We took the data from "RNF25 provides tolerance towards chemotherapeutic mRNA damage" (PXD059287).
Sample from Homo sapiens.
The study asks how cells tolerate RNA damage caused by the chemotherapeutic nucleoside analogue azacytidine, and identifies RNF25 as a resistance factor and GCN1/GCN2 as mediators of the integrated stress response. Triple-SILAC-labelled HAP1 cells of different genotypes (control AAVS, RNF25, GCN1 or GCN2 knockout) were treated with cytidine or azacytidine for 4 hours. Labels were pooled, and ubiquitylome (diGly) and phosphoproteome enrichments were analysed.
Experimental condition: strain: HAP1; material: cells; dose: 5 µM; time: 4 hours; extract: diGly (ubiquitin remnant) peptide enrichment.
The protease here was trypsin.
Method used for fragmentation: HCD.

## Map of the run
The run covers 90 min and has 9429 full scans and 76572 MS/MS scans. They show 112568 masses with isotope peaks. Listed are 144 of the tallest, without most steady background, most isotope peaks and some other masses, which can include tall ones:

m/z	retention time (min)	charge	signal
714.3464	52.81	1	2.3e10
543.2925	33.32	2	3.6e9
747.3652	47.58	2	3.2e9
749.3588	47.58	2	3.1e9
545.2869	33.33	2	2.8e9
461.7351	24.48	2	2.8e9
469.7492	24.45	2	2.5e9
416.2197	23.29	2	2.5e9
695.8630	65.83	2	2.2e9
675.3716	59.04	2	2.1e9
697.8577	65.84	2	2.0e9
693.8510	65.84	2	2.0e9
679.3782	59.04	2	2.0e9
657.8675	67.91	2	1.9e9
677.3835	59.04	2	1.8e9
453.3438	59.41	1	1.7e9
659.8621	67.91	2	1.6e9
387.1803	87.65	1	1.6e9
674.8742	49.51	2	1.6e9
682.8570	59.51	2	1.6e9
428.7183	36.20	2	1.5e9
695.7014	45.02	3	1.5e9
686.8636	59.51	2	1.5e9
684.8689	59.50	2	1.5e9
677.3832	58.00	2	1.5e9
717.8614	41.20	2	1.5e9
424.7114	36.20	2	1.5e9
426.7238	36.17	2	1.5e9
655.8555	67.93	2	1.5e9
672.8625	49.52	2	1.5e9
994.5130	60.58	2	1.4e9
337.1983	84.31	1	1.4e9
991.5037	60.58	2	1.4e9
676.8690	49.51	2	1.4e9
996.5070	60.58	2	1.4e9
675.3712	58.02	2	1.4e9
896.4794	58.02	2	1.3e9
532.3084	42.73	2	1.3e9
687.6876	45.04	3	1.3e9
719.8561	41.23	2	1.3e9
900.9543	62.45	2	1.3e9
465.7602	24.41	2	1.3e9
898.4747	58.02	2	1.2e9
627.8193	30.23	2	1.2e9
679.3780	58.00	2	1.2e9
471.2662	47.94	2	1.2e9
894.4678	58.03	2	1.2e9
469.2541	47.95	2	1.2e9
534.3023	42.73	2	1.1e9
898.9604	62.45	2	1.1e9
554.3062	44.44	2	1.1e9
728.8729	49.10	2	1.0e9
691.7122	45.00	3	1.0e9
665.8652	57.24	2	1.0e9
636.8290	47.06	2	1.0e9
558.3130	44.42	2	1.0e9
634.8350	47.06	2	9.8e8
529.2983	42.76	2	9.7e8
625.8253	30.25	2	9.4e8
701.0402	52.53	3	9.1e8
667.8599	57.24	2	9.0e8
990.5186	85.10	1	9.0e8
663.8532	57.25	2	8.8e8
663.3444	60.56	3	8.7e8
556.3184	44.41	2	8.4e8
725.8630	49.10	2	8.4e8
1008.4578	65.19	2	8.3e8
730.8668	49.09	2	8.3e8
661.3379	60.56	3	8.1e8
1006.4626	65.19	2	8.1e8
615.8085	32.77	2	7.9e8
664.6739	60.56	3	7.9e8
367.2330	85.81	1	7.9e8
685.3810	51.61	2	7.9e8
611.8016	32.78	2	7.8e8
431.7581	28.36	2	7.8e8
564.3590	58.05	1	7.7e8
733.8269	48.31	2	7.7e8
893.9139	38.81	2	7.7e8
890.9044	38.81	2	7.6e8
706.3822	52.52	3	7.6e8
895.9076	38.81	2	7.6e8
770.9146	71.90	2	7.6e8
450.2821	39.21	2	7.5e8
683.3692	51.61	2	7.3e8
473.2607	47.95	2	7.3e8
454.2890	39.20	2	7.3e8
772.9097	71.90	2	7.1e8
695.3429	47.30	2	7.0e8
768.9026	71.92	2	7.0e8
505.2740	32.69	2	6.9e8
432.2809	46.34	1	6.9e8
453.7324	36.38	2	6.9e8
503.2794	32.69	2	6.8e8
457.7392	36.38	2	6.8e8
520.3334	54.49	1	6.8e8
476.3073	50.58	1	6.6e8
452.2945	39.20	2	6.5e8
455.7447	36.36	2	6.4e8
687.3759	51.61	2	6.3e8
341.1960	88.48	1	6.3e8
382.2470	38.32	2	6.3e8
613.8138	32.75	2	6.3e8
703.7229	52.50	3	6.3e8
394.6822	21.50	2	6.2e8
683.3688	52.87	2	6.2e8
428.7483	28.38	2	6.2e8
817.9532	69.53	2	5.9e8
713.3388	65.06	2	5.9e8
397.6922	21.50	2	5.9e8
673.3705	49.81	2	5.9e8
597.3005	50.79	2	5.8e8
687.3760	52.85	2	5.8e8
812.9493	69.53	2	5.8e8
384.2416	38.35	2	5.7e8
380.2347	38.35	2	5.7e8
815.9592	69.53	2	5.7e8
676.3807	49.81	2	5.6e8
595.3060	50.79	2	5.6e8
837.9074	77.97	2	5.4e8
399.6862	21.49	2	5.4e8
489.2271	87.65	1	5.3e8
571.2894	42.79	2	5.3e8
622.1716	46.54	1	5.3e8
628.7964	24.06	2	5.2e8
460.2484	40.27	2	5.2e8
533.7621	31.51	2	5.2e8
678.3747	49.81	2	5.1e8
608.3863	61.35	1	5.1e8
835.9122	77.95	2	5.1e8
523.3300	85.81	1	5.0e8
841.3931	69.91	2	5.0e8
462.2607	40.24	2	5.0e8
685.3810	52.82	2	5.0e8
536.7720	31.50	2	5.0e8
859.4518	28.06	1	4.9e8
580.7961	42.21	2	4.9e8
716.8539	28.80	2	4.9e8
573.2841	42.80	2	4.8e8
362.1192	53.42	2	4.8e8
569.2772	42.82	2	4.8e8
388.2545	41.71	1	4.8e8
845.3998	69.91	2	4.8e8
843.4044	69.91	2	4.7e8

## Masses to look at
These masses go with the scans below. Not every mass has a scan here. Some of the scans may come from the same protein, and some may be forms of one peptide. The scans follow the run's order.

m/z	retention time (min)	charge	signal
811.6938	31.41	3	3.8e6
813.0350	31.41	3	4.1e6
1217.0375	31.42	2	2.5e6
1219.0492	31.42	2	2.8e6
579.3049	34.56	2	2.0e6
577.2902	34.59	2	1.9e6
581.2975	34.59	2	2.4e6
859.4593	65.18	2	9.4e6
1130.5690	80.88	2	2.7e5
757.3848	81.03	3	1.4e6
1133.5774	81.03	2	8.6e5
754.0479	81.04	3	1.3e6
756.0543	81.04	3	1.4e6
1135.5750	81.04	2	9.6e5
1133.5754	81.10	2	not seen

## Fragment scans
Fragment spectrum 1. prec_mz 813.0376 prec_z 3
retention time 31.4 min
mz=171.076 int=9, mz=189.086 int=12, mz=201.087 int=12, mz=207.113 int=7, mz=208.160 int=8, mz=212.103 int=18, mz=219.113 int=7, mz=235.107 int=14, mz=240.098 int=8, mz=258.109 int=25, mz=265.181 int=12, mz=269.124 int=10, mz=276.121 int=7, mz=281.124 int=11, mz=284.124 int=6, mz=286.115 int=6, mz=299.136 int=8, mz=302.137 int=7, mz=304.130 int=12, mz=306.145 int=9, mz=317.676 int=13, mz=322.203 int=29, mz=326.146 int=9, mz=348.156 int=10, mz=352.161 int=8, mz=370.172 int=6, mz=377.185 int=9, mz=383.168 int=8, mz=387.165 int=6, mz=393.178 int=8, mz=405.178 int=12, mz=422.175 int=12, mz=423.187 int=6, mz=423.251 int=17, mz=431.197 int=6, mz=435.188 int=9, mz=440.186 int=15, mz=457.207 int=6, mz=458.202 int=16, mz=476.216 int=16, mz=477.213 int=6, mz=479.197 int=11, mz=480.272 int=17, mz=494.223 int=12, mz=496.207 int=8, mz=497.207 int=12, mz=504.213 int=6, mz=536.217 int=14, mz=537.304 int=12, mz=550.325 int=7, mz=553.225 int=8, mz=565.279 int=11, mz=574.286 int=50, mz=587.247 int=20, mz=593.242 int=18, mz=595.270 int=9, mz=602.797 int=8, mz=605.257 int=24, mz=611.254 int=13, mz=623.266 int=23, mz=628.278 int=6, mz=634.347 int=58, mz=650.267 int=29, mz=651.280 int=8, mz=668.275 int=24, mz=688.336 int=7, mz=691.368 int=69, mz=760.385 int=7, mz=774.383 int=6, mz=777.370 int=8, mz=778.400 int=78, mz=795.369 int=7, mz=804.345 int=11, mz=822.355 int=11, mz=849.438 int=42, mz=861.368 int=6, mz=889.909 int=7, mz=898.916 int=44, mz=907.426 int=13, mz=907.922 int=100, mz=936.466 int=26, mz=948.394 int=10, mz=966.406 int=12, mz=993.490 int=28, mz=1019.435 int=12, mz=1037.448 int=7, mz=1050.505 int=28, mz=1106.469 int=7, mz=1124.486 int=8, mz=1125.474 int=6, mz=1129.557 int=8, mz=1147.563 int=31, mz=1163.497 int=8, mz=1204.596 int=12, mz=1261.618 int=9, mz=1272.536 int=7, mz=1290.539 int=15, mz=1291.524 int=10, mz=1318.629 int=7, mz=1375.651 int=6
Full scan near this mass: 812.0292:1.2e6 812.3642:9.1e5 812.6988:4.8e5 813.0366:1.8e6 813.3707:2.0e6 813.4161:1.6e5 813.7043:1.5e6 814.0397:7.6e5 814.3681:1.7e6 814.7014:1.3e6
Leading candidate: TSSFAEPGGGGGGGGGGPGGSASGPGGTGGGK(+4), 0.99
Assigned peaks: y2 208.16; y3 265.18; y4 322.20; y5 423.25; y6 480.27; y8 634.35; y8++ 317.68; y9 691.37; y10 778.40; y11 849.44; y12 936.47; y13 993.49; y14 1050.51; y15 1147.56; y15++ 574.29; y16 1204.60; y16++ 602.80; y17 1261.62; y18 1318.63; y19 1375.65; y19++ 688.34; y26++ 907.92; b2 189.09; b3 276.12; b4 423.19; b5 494.22; b6 623.27; b11 948.39; b17 1290.54; y10-H2O 760.39; y15-H2O 1129.56; y15-H2O++ 565.28; y26-H2O++ 898.92; b2-H2O 171.08; b3-H2O 258.11; b4-H2O 405.18; b5-H2O 476.22; b6-H2O 605.26; b17-H2O 1272.54; a6 595.27; int. AE 201.09; int. SF-CO 207.11; int. PGG 212.10; int. FA 219.11; int. SF 235.11; int. PGGG 269.12; int. EPG 284.12; int. PGGS 299.14; int. SFA 306.15; int. PGGGG 326.15; int. FAE 348.16; int. PGGSA 370.17; int. PGGGGG 383.17; int. SSFA 393.18; int. SFAE 435.19; int. PGGSAS 457.21

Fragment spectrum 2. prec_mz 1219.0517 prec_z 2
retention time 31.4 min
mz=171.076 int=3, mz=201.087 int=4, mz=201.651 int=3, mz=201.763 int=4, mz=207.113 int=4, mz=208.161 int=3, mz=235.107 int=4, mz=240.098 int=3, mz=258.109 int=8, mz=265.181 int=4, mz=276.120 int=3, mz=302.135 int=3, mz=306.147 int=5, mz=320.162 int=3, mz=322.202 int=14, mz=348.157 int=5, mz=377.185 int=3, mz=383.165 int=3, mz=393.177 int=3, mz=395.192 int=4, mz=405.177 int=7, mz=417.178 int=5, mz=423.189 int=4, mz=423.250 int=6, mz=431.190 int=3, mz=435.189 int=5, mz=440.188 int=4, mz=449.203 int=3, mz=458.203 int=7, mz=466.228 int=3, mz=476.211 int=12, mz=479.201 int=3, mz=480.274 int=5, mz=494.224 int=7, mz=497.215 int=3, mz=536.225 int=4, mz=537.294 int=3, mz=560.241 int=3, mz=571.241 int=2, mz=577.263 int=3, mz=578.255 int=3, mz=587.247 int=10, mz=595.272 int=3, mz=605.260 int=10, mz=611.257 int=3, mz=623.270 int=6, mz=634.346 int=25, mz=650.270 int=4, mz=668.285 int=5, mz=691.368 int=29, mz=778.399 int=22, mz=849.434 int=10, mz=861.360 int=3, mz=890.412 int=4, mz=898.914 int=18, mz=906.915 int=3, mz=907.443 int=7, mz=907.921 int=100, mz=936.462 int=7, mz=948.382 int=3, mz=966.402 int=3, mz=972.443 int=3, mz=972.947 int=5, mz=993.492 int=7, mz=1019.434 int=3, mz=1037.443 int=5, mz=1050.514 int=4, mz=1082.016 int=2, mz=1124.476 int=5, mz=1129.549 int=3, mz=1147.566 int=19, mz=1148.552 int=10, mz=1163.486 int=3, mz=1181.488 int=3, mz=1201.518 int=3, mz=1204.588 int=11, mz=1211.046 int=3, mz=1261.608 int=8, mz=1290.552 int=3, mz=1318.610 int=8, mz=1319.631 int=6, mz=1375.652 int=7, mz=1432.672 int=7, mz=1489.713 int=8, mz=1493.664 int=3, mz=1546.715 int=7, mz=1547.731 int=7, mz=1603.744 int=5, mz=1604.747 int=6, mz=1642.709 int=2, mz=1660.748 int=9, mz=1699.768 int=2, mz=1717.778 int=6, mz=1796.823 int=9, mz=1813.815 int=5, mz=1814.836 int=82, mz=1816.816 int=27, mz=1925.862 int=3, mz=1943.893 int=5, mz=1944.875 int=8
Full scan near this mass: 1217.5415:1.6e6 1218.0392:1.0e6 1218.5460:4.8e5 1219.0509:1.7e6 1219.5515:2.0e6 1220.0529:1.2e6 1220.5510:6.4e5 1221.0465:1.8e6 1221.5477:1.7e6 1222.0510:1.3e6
Same neutral mass as scan 1, in a different charge state and at about the same time. Shared peaks include that scan's y12, y13, y14, y15, y16, y17, y19 and y26++.
Leading candidate: TSSFAEPGGGGGGGGGGPGGSASGPGGTGGGK(+4), 0.99
Assigned peaks: y2 208.16; y3 265.18; y4 322.20; y5 423.25; y6 480.27; y7 537.29; y8 634.35; y9 691.37; y10 778.40; y11 849.43; y12 936.46; y13 993.49; y14 1050.51; y15 1147.57; y16 1204.59; y17 1261.61; y19 1375.65; y20 1432.67; y22 1546.72; y23 1603.74; y24 1660.75; y25 1717.78; y26 1814.84; y26++ 907.92; y27 1943.89; y27++ 972.44; b3 276.12; b4 423.19; b5 494.22; b6 623.27; y15-H2O 1129.55; y25-H2O 1699.77; y26-H2O 1796.82; y26-H2O++ 898.91; y27-H2O 1925.86; b2-H2O 171.08; b3-H2O 258.11; b4-H2O 405.18; b5-H2O 476.21; b6-H2O 605.26; a4 395.19; a5 466.23; a6 595.27; int. AE 201.09; int. SF-CO 207.11; int. SF 235.11; int. SFA 306.15; int. FAE 348.16; int. PGGGGG 383.17; int. SSFA 393.18; int. SFAE 435.19; y27++ M+1 972.95; y22 M+1 1547.73; y23 M+1 1604.75

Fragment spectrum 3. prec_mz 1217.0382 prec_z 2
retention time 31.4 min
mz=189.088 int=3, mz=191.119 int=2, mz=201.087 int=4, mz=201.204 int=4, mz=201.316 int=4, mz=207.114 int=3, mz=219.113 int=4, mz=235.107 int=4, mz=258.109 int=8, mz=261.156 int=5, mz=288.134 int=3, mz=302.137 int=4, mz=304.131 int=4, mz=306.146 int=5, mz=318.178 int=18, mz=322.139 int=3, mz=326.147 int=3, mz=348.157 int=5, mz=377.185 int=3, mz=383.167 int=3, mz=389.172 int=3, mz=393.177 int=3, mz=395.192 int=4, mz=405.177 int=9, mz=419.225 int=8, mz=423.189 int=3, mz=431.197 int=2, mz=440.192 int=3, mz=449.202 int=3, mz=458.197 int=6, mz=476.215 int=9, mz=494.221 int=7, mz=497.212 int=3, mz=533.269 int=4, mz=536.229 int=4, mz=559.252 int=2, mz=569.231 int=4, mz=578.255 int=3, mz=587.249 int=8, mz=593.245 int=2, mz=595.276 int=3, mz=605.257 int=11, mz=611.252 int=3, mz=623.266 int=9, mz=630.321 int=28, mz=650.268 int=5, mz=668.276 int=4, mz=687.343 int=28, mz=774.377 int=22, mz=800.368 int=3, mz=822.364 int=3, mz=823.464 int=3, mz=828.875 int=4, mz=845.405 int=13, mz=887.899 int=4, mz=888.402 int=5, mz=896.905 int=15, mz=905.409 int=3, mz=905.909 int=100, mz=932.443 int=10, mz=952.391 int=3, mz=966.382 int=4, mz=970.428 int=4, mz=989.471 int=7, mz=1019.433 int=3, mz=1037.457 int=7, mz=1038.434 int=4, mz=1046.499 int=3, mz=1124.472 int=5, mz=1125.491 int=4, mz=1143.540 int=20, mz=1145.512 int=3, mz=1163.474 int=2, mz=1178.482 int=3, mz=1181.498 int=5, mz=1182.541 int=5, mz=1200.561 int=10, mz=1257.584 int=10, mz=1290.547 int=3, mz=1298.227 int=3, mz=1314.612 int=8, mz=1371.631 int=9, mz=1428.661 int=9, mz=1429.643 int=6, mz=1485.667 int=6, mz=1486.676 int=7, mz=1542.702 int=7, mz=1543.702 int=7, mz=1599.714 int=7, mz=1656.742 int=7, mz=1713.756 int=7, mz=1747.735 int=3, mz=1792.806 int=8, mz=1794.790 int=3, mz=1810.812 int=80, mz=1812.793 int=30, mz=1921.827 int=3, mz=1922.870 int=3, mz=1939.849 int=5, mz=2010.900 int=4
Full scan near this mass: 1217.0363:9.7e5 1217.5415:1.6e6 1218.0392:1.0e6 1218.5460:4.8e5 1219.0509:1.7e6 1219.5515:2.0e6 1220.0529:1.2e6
Compared with scan 2, this peptide measures about 4.03 Da lighter. The peaks in common include that scan's b4, b5 and b6. Moved by the same mass: that scan's y3 to 261.16, y4 to 318.18, y5 to 419.23, y7 to 533.27, y8 to 630.32.
Leading candidate: TSSFAEPGGGGGGGGGGPGGSASGPGGTGGGK, 0.99
Assigned peaks: y3 261.16; y4 318.18; y5 419.23; y7 533.27; y8 630.32; y9 687.34; y10 774.38; y11 845.41; y12 932.44; y13 989.47; y14 1046.50; y15 1143.54; y16 1200.56; y17 1257.58; y18 1314.61; y19 1371.63; y20 1428.66; y21 1485.67; y22 1542.70; y23 1599.71; y23++ 800.37; y24 1656.74; y24++ 828.88; y25 1713.76; y26 1810.81; y26++ 905.91; y27 1939.85; y27++ 970.43; y28 2010.90; b2 189.09; b4 423.19; b5 494.22; b6 623.27; b17 1290.55; y16-H2O 1182.54; y26-H2O 1792.81; y26-H2O++ 896.91; y27-H2O 1921.83; b3-H2O 258.11; b4-H2O 405.18; b5-H2O 476.22; b6-H2O 605.26; a4 395.19; a6 595.28; int. FA-CO 191.12; int. AE 201.09; int. SF-CO 207.11; int. FA 219.11; int. SF 235.11; int. SFA-H2O 288.13; int. SSF-H2O 304.13; int. SFA 306.15; int. SSF 322.14; int. PGGGG 326.15; int. FAE 348.16; int. PGGGGG 383.17; int. SSFA 393.18; y21 M+1 1486.68; y22 M+1 1543.70

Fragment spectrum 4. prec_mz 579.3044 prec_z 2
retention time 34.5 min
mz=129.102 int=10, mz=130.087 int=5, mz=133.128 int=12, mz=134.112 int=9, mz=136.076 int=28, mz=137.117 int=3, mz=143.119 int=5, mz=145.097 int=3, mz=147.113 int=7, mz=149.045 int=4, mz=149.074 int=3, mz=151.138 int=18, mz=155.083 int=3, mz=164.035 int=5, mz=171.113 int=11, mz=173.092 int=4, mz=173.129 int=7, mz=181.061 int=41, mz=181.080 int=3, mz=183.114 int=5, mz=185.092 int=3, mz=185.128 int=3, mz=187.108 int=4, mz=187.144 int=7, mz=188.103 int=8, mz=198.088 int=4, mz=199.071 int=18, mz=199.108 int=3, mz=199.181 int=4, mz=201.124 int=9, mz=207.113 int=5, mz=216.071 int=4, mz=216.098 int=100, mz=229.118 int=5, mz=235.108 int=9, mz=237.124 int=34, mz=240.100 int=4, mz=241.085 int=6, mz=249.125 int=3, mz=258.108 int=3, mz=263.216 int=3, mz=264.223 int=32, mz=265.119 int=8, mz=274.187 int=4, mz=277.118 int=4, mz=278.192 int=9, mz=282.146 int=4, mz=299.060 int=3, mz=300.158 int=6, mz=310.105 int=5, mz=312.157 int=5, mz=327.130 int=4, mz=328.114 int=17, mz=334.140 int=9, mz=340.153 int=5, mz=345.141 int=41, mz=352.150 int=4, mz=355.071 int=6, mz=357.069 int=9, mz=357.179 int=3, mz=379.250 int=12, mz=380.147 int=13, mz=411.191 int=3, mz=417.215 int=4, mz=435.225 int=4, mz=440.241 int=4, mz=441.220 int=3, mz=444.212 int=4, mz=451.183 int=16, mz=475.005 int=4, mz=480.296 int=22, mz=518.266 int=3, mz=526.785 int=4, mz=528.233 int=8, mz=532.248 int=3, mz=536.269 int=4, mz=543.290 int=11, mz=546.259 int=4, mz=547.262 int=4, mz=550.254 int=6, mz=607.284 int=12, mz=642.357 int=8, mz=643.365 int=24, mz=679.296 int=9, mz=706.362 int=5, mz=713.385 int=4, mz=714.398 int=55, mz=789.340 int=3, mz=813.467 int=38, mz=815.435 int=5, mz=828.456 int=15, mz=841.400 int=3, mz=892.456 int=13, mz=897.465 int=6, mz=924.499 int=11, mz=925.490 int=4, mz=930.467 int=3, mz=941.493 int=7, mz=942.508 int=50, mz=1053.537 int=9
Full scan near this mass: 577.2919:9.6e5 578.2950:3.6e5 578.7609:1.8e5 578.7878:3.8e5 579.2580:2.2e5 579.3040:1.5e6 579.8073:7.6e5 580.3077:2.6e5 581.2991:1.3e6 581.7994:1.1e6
Leading candidate: SQEVAYTDIK(+4), 0.99
Assigned peaks: y1 151.14; y2 264.22; y3 379.25; y4 480.30; y5 643.37; y6 714.40; y7 813.47; y8 942.51; b2 216.10; b3 345.14; b4 444.21; y1-H2O 133.13; y1-NH3 134.11; y8-H2O 924.50; y8-NH3 925.49; y9-NH3 1053.54; y9-H2O++ 526.79; b2-H2O 198.09; b2-NH3 199.07; b3-H2O 327.13; b3-NH3 328.11; a2 188.10; int. VA-CO 143.12; int. VA 171.11; int. EV-CO 201.12; int. AY-CO 207.11; int. EV 229.12; int. AY 235.11; int. YT-CO 237.12; int. QE-H2O 240.10; int. QE 258.11; int. YT 265.12; int. EVA-H2O 282.15; int. EVA 300.16; int. QEV 357.18; int. YTD 380.15; int. VAYT 435.23; int. AYTD 451.18; imm(Y) 136.08

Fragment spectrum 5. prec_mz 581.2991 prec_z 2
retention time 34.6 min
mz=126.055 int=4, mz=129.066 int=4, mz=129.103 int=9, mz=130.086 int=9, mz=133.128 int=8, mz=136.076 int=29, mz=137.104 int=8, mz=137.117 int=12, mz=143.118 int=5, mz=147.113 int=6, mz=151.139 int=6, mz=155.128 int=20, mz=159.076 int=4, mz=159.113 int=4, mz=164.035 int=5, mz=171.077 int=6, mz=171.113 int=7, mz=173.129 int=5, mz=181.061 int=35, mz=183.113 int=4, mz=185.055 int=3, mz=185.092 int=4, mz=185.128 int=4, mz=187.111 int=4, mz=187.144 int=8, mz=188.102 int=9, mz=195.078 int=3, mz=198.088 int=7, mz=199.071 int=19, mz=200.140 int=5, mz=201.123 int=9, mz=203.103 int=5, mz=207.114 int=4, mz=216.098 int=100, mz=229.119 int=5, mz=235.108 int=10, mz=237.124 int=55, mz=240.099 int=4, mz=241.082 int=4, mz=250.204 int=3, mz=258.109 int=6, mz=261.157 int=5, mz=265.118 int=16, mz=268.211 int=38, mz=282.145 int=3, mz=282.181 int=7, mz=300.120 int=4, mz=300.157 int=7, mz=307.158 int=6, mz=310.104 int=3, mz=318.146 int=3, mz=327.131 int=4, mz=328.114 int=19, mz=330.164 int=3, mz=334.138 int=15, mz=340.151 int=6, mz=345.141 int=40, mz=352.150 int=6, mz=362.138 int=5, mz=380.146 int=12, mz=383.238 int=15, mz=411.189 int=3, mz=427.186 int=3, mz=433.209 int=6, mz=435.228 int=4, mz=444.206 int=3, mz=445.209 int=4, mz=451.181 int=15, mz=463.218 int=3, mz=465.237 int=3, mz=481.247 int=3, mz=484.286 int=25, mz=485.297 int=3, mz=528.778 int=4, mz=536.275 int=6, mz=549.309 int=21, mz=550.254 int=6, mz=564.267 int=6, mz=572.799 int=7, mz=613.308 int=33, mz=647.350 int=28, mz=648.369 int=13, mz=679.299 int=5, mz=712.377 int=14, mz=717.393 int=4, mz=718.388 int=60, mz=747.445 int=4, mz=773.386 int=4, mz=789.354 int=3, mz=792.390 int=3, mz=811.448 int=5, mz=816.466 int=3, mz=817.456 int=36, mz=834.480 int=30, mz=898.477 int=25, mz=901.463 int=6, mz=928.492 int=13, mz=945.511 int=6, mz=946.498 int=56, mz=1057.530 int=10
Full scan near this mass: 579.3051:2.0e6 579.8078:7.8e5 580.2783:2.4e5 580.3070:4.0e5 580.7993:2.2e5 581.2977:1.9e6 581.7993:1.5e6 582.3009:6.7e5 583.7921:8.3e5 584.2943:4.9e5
Compared with scan 4, this peptide measures about 3.99 Da heavier. Shared peaks include scan 4's b2, b3 and b4. Moved by the same mass: that scan's y1 to 155.13, y2 to 268.21, y3 to 383.24, y4 to 484.29, y5 to 647.35.
Leading candidate: SQEVAYTDIK(+8), 0.99
Assigned peaks: y1 155.13; y2 268.21; y3 383.24; y4 484.29; y5 647.35; y6 718.39; y7 817.46; y8 946.50; b2 216.10; b3 345.14; b4 444.21; y1-H2O 137.12; y8-H2O 928.49; y8-NH3++ 465.24; y9-NH3 1057.53; y9-H2O++ 528.78; b2-H2O 198.09; b2-NH3 199.07; b3-H2O 327.13; b3-NH3 328.11; b4-NH3 427.19; a2 188.10; int. VA-CO 143.12; int. VA 171.11; int. EV-CO 201.12; int. AY-CO 207.11; int. EV 229.12; int. AY 235.11; int. YT-CO 237.12; int. QE-H2O 240.10; int. QE 258.11; int. YT 265.12; int. EVA-H2O 282.15; int. EVA 300.16; int. TDI 330.16; int. YTD-H2O 362.14; int. YTD 380.15; int. VAYT 435.23; int. AYTD 451.18; int. EVAY 463.22; imm(Y) 136.08

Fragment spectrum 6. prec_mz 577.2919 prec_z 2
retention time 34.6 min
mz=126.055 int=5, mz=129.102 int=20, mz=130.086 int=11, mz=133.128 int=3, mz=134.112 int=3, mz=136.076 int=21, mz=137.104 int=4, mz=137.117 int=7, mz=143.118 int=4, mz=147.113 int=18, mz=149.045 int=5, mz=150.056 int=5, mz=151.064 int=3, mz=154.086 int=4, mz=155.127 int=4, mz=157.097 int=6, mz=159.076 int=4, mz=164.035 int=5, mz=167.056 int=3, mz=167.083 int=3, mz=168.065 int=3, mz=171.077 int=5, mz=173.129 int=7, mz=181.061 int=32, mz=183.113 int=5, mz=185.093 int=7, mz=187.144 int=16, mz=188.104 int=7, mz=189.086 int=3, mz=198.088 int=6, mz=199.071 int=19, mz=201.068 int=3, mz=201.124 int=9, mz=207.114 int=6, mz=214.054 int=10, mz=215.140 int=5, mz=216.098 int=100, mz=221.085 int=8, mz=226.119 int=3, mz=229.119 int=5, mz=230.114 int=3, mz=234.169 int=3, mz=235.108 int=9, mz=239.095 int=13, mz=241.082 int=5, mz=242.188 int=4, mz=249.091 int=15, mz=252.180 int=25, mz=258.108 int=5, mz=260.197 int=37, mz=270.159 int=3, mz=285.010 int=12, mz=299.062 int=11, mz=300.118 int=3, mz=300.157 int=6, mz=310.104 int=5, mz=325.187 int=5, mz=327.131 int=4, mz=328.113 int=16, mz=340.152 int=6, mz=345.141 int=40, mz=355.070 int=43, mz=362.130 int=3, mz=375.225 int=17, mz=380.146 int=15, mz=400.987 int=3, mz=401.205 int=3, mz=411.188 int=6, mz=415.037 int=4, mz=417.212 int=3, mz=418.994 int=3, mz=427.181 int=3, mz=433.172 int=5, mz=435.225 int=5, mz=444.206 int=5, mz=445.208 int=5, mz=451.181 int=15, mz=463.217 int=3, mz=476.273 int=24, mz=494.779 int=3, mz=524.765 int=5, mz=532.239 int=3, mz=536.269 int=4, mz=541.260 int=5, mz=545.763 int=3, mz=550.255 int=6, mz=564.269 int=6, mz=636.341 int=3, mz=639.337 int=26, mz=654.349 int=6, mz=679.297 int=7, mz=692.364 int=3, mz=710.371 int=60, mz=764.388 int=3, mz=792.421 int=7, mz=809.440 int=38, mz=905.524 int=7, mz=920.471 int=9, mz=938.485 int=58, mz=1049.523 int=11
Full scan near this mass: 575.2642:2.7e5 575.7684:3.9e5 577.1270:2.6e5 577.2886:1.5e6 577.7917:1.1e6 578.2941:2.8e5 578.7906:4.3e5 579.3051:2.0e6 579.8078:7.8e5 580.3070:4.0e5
Compared with scan 4, the neutral mass is about 4.02 Da lighter. Recurring here: scan 4's b2, b3 and b4. Shifted by that mass: scan 4's y1 to 147.11, y2 to 260.20, y3 to 375.23, y4 to 476.27, y5 to 639.34.
Leading candidate: SQEVAYTDIK, 0.99
Assigned peaks: y1 147.11; y2 260.20; y3 375.23; y4 476.27; y5 639.34; y6 710.37; y7 809.44; y8 938.49; b2 216.10; b3 345.14; b4 444.21; y1-H2O 129.10; y1-NH3 130.09; y2-H2O 242.19; y6-H2O 692.36; y7-NH3 792.42; y8-H2O 920.47; y9-NH3 1049.52; y9-H2O++ 524.77; b2-H2O 198.09; b2-NH3 199.07; b3-H2O 327.13; b3-NH3 328.11; b4-NH3 427.18; a2 188.10; int. EV-CO 201.12; int. AY-CO 207.11; int. EV 229.12; int. QE-CO 230.11; int. AY 235.11; int. QE 258.11; int. EVA 300.16; int. YTD 380.15; int. VAYT 435.23; int. AYTD 451.18; int. EVAY 463.22; imm(Y) 136.08

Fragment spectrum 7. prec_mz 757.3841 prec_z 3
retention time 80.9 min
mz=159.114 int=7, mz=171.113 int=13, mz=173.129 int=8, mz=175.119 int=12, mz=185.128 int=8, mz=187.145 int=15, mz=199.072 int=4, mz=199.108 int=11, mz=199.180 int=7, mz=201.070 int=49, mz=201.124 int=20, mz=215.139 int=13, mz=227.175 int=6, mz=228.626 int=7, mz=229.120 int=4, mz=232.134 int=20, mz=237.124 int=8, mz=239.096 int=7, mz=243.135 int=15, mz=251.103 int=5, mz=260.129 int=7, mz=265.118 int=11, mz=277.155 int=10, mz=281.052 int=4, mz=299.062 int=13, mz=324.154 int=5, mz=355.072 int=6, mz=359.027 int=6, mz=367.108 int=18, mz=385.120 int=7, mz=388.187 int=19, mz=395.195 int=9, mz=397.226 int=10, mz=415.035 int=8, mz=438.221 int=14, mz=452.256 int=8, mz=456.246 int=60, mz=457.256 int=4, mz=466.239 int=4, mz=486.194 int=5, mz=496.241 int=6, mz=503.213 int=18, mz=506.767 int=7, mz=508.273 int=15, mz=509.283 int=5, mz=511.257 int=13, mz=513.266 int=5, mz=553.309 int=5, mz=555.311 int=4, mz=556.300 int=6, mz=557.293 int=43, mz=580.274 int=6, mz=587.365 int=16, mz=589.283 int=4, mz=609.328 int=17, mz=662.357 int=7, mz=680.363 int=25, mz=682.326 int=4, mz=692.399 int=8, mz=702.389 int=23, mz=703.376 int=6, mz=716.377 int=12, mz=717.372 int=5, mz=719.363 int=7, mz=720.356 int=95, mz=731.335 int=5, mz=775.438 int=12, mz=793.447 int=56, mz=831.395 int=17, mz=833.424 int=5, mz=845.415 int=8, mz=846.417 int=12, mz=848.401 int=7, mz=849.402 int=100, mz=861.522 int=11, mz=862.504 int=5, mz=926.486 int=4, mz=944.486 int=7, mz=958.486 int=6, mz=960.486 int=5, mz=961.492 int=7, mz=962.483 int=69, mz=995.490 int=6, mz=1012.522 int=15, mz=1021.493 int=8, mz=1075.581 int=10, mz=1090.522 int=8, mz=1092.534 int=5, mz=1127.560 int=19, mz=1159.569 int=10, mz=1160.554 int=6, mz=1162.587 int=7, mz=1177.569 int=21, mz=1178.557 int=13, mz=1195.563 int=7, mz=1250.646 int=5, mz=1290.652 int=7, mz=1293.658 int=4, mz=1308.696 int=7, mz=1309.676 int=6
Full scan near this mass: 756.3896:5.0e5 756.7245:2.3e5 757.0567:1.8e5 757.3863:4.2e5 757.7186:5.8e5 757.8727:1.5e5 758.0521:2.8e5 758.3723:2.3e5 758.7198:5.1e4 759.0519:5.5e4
Leading candidate: TPPEAIALC[+125.0477]SSLLEYTPSSR[+10.0083], 0.90
Assigned peaks: y1 185.13; y4 456.25; y4++ 228.63; y5 557.29; y6 720.36; y7 849.40; y8 962.48; y9 1075.58; b2 199.11; b5 496.24; b6 609.33; b7 680.36; b8 793.45; b11 1195.56; b7-H2O 662.36; b8-H2O 775.44; b10-H2O 1090.52; b11-H2O 1177.57; b12-H2O 1290.65; a2 171.11; int. SL-CO 173.13; int. LL-CO 199.18; int. SL 201.12; int. LE-CO 215.14; int. LL 227.18; int. YT-CO 237.12; int. LE 243.14; int. YT 265.12; int. PPE 324.15; int. PPEA 395.20

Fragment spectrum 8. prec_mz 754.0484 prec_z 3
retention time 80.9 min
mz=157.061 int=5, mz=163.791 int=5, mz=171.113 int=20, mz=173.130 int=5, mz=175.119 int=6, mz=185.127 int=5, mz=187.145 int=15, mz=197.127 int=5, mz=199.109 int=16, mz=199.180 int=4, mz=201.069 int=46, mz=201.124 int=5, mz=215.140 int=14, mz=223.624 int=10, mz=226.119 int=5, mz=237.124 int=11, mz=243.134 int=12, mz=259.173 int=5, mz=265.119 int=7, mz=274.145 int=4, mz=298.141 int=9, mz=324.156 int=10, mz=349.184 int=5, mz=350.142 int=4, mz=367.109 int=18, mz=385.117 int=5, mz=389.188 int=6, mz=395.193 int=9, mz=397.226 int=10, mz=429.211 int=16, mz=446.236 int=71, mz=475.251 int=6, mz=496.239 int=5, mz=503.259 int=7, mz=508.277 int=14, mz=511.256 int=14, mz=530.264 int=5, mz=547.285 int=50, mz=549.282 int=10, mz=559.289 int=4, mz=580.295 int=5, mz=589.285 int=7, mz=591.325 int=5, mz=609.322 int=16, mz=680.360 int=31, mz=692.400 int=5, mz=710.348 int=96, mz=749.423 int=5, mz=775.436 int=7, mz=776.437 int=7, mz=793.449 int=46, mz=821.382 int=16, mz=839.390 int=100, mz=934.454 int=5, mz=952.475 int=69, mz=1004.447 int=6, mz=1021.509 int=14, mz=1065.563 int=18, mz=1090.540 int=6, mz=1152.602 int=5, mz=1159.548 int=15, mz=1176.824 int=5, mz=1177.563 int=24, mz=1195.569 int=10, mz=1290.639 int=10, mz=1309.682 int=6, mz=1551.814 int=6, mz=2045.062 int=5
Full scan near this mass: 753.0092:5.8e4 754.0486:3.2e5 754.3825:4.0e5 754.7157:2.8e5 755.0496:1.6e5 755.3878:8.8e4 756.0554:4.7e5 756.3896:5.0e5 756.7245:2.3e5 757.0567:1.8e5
Compared with scan 7, the neutral mass is about 10.01 Da lighter. Shared peaks include that scan's b2, b5, b6, b7, b8 and b11. Moved by the same mass, divided by the ion's charge: scan 7's y1 to 175.12, y4 to 446.24, y4++ to 223.62, y5 to 547.29, y6 to 710.35.
Leading candidate: TPPEAIALC[+125.0477]SSLLEYTPSSR, 0.90
Assigned peaks: y1 175.12; y3 349.18; y4 446.24; y4++ 223.62; y5 547.29; y5++ 274.15; y6 710.35; y7 839.39; y8 952.48; y9 1065.56; y10 1152.60; b2 199.11; b5 496.24; b6 609.32; b7 680.36; b8 793.45; b9 1021.51; b11 1195.57; y4-NH3 429.21; y5-NH3 530.26; y7-H2O 821.38; y8-H2O 934.45; b6-H2O 591.33; b8-H2O 775.44; b10-H2O 1090.54; b11-H2O 1177.56; b12-H2O 1290.64; a2 171.11; int. SL-CO 173.13; int. SL 201.12; int. LE-CO 215.14; int. YT-CO 237.12; int. LE 243.13; int. YT 265.12; int. PEA 298.14; int. PPE 324.16; int. PPEA 395.19; int. PPEAI 508.28

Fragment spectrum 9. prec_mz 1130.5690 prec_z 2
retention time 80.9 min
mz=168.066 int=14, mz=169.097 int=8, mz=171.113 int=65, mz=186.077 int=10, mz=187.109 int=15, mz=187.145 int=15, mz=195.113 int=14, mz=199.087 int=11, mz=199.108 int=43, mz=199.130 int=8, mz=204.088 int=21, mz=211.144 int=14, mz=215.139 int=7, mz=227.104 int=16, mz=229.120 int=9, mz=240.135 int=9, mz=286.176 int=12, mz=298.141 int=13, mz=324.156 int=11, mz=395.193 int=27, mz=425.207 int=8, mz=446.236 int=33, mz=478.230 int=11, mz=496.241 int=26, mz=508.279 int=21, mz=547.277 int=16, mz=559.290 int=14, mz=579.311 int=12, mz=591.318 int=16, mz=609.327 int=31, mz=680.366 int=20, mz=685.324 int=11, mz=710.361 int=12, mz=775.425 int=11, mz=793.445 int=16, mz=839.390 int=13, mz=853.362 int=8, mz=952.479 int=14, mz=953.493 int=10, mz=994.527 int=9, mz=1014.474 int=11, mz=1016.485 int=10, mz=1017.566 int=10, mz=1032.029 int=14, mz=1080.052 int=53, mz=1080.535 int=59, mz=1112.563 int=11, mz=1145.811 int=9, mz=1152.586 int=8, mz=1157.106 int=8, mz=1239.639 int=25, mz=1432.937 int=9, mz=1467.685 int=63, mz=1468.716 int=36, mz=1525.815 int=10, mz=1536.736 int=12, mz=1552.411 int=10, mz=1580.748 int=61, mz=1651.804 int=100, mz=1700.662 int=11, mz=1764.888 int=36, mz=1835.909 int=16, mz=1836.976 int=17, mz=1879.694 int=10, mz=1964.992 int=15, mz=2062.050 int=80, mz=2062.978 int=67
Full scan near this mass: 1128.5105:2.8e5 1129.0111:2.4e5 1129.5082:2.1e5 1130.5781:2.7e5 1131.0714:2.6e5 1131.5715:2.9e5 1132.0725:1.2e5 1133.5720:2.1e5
The same neutral mass as scan 8, in a different charge state and at about the same time. Shared peaks include that scan's b6, b7, b8, y4, y5, y7, y8 and y10.
Leading candidate: TPPEAIALC[+125.0477]SSLLEYTPSSR, 0.90
Assigned peaks: y4 446.24; y5 547.28; y7 839.39; y8 952.48; y10 1152.59; y11 1239.64; y12 1467.69; y13 1580.75; y14 1651.80; y15 1764.89; y16 1835.91; y17 1964.99; y18 2062.05; y19++ 1080.05; b2 199.11; b4 425.21; b5 496.24; b6 609.33; b7 680.37; b8 793.45; b5-H2O 478.23; b6-H2O 591.32; b8-H2O 775.43; a2 171.11; int. PP 195.11; int. PE 227.10; int. PEA 298.14; int. PPE 324.16; int. PPEA 395.19; int. PPEAI 508.28; int. PPEAIA 579.31

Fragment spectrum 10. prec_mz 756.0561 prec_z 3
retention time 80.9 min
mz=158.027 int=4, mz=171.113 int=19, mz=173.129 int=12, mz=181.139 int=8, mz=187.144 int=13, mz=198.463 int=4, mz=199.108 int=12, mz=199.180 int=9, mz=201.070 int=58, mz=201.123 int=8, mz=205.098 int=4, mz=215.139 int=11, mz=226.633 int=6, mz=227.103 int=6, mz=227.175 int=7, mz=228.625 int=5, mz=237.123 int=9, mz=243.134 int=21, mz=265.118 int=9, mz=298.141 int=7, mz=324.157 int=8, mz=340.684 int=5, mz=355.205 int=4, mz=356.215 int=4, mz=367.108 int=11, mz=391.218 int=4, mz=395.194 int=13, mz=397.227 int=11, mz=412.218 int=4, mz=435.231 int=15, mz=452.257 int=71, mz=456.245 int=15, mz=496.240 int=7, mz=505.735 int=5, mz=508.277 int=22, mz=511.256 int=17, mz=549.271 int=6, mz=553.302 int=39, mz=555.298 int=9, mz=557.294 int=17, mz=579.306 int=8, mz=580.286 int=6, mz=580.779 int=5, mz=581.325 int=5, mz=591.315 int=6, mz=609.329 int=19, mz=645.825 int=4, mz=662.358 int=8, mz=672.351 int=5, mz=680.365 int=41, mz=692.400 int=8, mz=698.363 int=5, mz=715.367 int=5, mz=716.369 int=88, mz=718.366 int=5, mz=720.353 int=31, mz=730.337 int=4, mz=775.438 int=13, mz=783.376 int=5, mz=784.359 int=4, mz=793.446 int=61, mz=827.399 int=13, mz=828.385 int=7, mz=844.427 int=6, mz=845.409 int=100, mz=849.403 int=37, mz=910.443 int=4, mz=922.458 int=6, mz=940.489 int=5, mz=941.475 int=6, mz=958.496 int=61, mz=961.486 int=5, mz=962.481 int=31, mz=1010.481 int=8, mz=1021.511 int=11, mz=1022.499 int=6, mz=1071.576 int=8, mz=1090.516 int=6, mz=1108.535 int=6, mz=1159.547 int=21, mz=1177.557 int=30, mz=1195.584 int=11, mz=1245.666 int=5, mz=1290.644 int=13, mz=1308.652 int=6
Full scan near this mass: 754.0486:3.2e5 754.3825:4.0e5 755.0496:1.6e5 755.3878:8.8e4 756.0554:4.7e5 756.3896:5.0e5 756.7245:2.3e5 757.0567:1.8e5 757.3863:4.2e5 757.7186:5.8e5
Compared with scan 9, the neutral mass is about 6.02 Da heavier. Recurring here: scan 9's b2, b5, b6, b7 and b8. Moved by the same mass: that scan's y4 to 452.26, y5 to 553.30, y7 to 845.41, y8 to 958.50.
Leading candidate: TPPEAIALC[+125.0477]SSLLEYTPSSR[+6.0201], 0.90
Assigned peaks: y1 181.14; y3 355.21; y4 452.26; y4++ 226.63; y5 553.30; y6 716.37; y7 845.41; y8 958.50; y9 1071.58; b2 199.11; b5 496.24; b6 609.33; b7 680.37; b8 793.45; b9 1021.51; b10 1108.54; b11 1195.58; b12 1308.65; y4-NH3 435.23; y6-H2O 698.36; y7-H2O 827.40; y7-NH3 828.39; y8-H2O 940.49; y8-NH3 941.48; b6-H2O 591.32; b7-H2O 662.36; b8-H2O 775.44; b10-H2O 1090.52; b11-H2O 1177.56; b12-H2O 1290.64; a2 171.11; int. SL-CO 173.13; int. LL-CO 199.18; int. SL 201.12; int. LE-CO 215.14; int. PE 227.10; int. LL 227.18; int. YT-CO 237.12; int. LE 243.13; int. YT 265.12; int. PEA 298.14; int. PPE 324.16; int. PPEA 395.19; int. PPEAI 508.28

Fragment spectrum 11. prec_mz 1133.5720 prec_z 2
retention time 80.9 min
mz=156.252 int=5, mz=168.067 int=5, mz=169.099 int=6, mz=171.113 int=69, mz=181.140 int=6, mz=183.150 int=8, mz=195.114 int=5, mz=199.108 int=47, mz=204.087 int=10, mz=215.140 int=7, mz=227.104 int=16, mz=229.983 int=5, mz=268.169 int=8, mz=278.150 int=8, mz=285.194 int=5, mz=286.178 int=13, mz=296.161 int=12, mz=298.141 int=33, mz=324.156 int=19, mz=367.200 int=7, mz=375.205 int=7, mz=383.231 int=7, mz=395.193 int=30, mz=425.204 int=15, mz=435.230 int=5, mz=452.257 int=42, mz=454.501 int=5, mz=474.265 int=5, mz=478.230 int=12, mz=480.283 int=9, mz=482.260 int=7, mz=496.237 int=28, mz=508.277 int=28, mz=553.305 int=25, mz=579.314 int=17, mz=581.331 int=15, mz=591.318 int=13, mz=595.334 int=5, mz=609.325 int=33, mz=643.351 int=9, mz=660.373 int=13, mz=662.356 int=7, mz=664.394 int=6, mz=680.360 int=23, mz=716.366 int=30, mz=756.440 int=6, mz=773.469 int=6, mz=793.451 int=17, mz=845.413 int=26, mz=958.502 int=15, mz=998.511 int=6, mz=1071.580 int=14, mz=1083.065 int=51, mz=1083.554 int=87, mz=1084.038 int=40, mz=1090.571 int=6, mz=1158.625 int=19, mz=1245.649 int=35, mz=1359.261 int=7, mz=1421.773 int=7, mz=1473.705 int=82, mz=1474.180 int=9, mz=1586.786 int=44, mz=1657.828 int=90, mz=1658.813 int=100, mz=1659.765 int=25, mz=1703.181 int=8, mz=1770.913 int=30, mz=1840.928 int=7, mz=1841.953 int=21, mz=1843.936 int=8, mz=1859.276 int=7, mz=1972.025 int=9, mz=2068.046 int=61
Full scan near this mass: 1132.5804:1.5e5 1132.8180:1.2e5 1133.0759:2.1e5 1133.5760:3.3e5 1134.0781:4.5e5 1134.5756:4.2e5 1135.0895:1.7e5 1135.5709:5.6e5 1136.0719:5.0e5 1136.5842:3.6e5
The same neutral mass as scan 10, in a different charge state and at about the same time. Shared peaks include scan 10's b8, y1, y4, y5, y6, y7, y8 and y9.
Leading candidate: TPPEAIALC[+125.0477]SSLLEYTPSSR[+6.0201], 0.90
Assigned peaks: y1 181.14; y2 268.17; y4 452.26; y5 553.31; y6 716.37; y7 845.41; y8 958.50; y9 1071.58; y10 1158.63; y11 1245.65; y12 1473.71; y13 1586.79; y14 1657.83; y15 1770.91; y16 1841.95; y18 2068.05; y19++ 1083.07; b2 199.11; b3 296.16; b4 425.20; b5 496.24; b6 609.33; b7 680.36; b8 793.45; y4-NH3 435.23; b3-H2O 278.15; b5-H2O 478.23; b6-H2O 591.32; b7-H2O 662.36; a2 171.11; a6 581.33; int. PP 195.11; int. PE 227.10; int. PEA 298.14; int. PPE 324.16; int. PPEA 395.19; int. PEAIA 482.26; int. PPEAI 508.28; int. PPEAIA 579.31

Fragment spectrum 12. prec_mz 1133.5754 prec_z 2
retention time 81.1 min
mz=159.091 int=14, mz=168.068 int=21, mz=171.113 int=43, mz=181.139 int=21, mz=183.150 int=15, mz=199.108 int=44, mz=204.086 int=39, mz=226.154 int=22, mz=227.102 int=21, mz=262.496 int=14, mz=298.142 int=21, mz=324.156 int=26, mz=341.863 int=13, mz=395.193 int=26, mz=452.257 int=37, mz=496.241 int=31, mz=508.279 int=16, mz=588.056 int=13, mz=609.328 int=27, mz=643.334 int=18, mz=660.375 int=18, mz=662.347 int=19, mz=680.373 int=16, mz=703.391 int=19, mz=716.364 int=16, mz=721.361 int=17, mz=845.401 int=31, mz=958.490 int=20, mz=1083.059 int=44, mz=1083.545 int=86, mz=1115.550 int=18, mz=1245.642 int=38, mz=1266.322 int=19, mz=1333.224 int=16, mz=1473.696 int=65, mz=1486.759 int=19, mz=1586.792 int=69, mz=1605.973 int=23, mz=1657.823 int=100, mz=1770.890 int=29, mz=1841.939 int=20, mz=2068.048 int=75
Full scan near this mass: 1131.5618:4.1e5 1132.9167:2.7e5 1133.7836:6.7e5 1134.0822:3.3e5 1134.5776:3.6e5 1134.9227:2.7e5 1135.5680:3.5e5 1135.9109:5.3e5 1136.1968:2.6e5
The same precursor as scan 11 and at about the same time. Recurring here: scan 11's y11, y12, y13, y14, y15, y16, y18 and y19++.
Leading candidate: TPPEAIALC[+125.0477]SSLLEYTPSSR[+6.0201], 0.90
Assigned peaks: y1 181.14; y4 452.26; y6 716.36; y7 845.40; y8 958.49; y11 1245.64; y12 1473.70; y13 1586.79; y14 1657.82; y15 1770.89; y16 1841.94; y18 2068.05; y19++ 1083.06; b2 199.11; b5 496.24; b6 609.33; b7 680.37; b7-H2O 662.35; a2 171.11; int. PE 227.10; int. PEA 298.14; int. PPE 324.16; int. PPEA 395.19; int. PPEAI 508.28

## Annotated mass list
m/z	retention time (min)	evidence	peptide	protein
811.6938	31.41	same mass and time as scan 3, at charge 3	TSSFAEPGGGGGGGGGGPGGSASGPGGTGGGK	GSK3A
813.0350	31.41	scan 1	TSSFAEPGGGGGGGGGGPGGSASGPGGTGGGK(+4)	GSK3A
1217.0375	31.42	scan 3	TSSFAEPGGGGGGGGGGPGGSASGPGGTGGGK	GSK3A
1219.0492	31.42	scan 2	TSSFAEPGGGGGGGGGGPGGSASGPGGTGGGK(+4)	GSK3A
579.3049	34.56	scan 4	SQEVAYTDIK(+4)	GSK3A
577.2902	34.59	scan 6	SQEVAYTDIK	GSK3A
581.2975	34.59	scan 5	SQEVAYTDIK(+8)	GSK3A
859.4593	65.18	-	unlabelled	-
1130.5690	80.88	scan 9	TPPEAIALC[+125.0477]SSLLEYTPSSR	GSK3A
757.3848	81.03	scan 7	TPPEAIALC[+125.0477]SSLLEYTPSSR[+10.0083]	GSK3A
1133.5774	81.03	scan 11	TPPEAIALC[+125.0477]SSLLEYTPSSR[+6.0201]	GSK3A
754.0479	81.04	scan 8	TPPEAIALC[+125.0477]SSLLEYTPSSR	GSK3A
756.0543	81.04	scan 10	TPPEAIALC[+125.0477]SSLLEYTPSSR[+6.0201]	GSK3A
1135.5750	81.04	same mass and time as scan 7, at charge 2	TPPEAIALC[+125.0477]SSLLEYTPSSR[+10.0083]	GSK3A
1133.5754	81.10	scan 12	TPPEAIALC[+125.0477]SSLLEYTPSSR[+6.0201]	GSK3A

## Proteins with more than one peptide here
- Scans 1, 2, 3, 4, 5, 6, 7, 8, 9, 10, 11 and 12: 3 peptides of Glycogen synthase kinase-3 alpha (GSK3A, P49840). These scans cover residues 19-50, 114-123 and 372-391 of its 483 residues.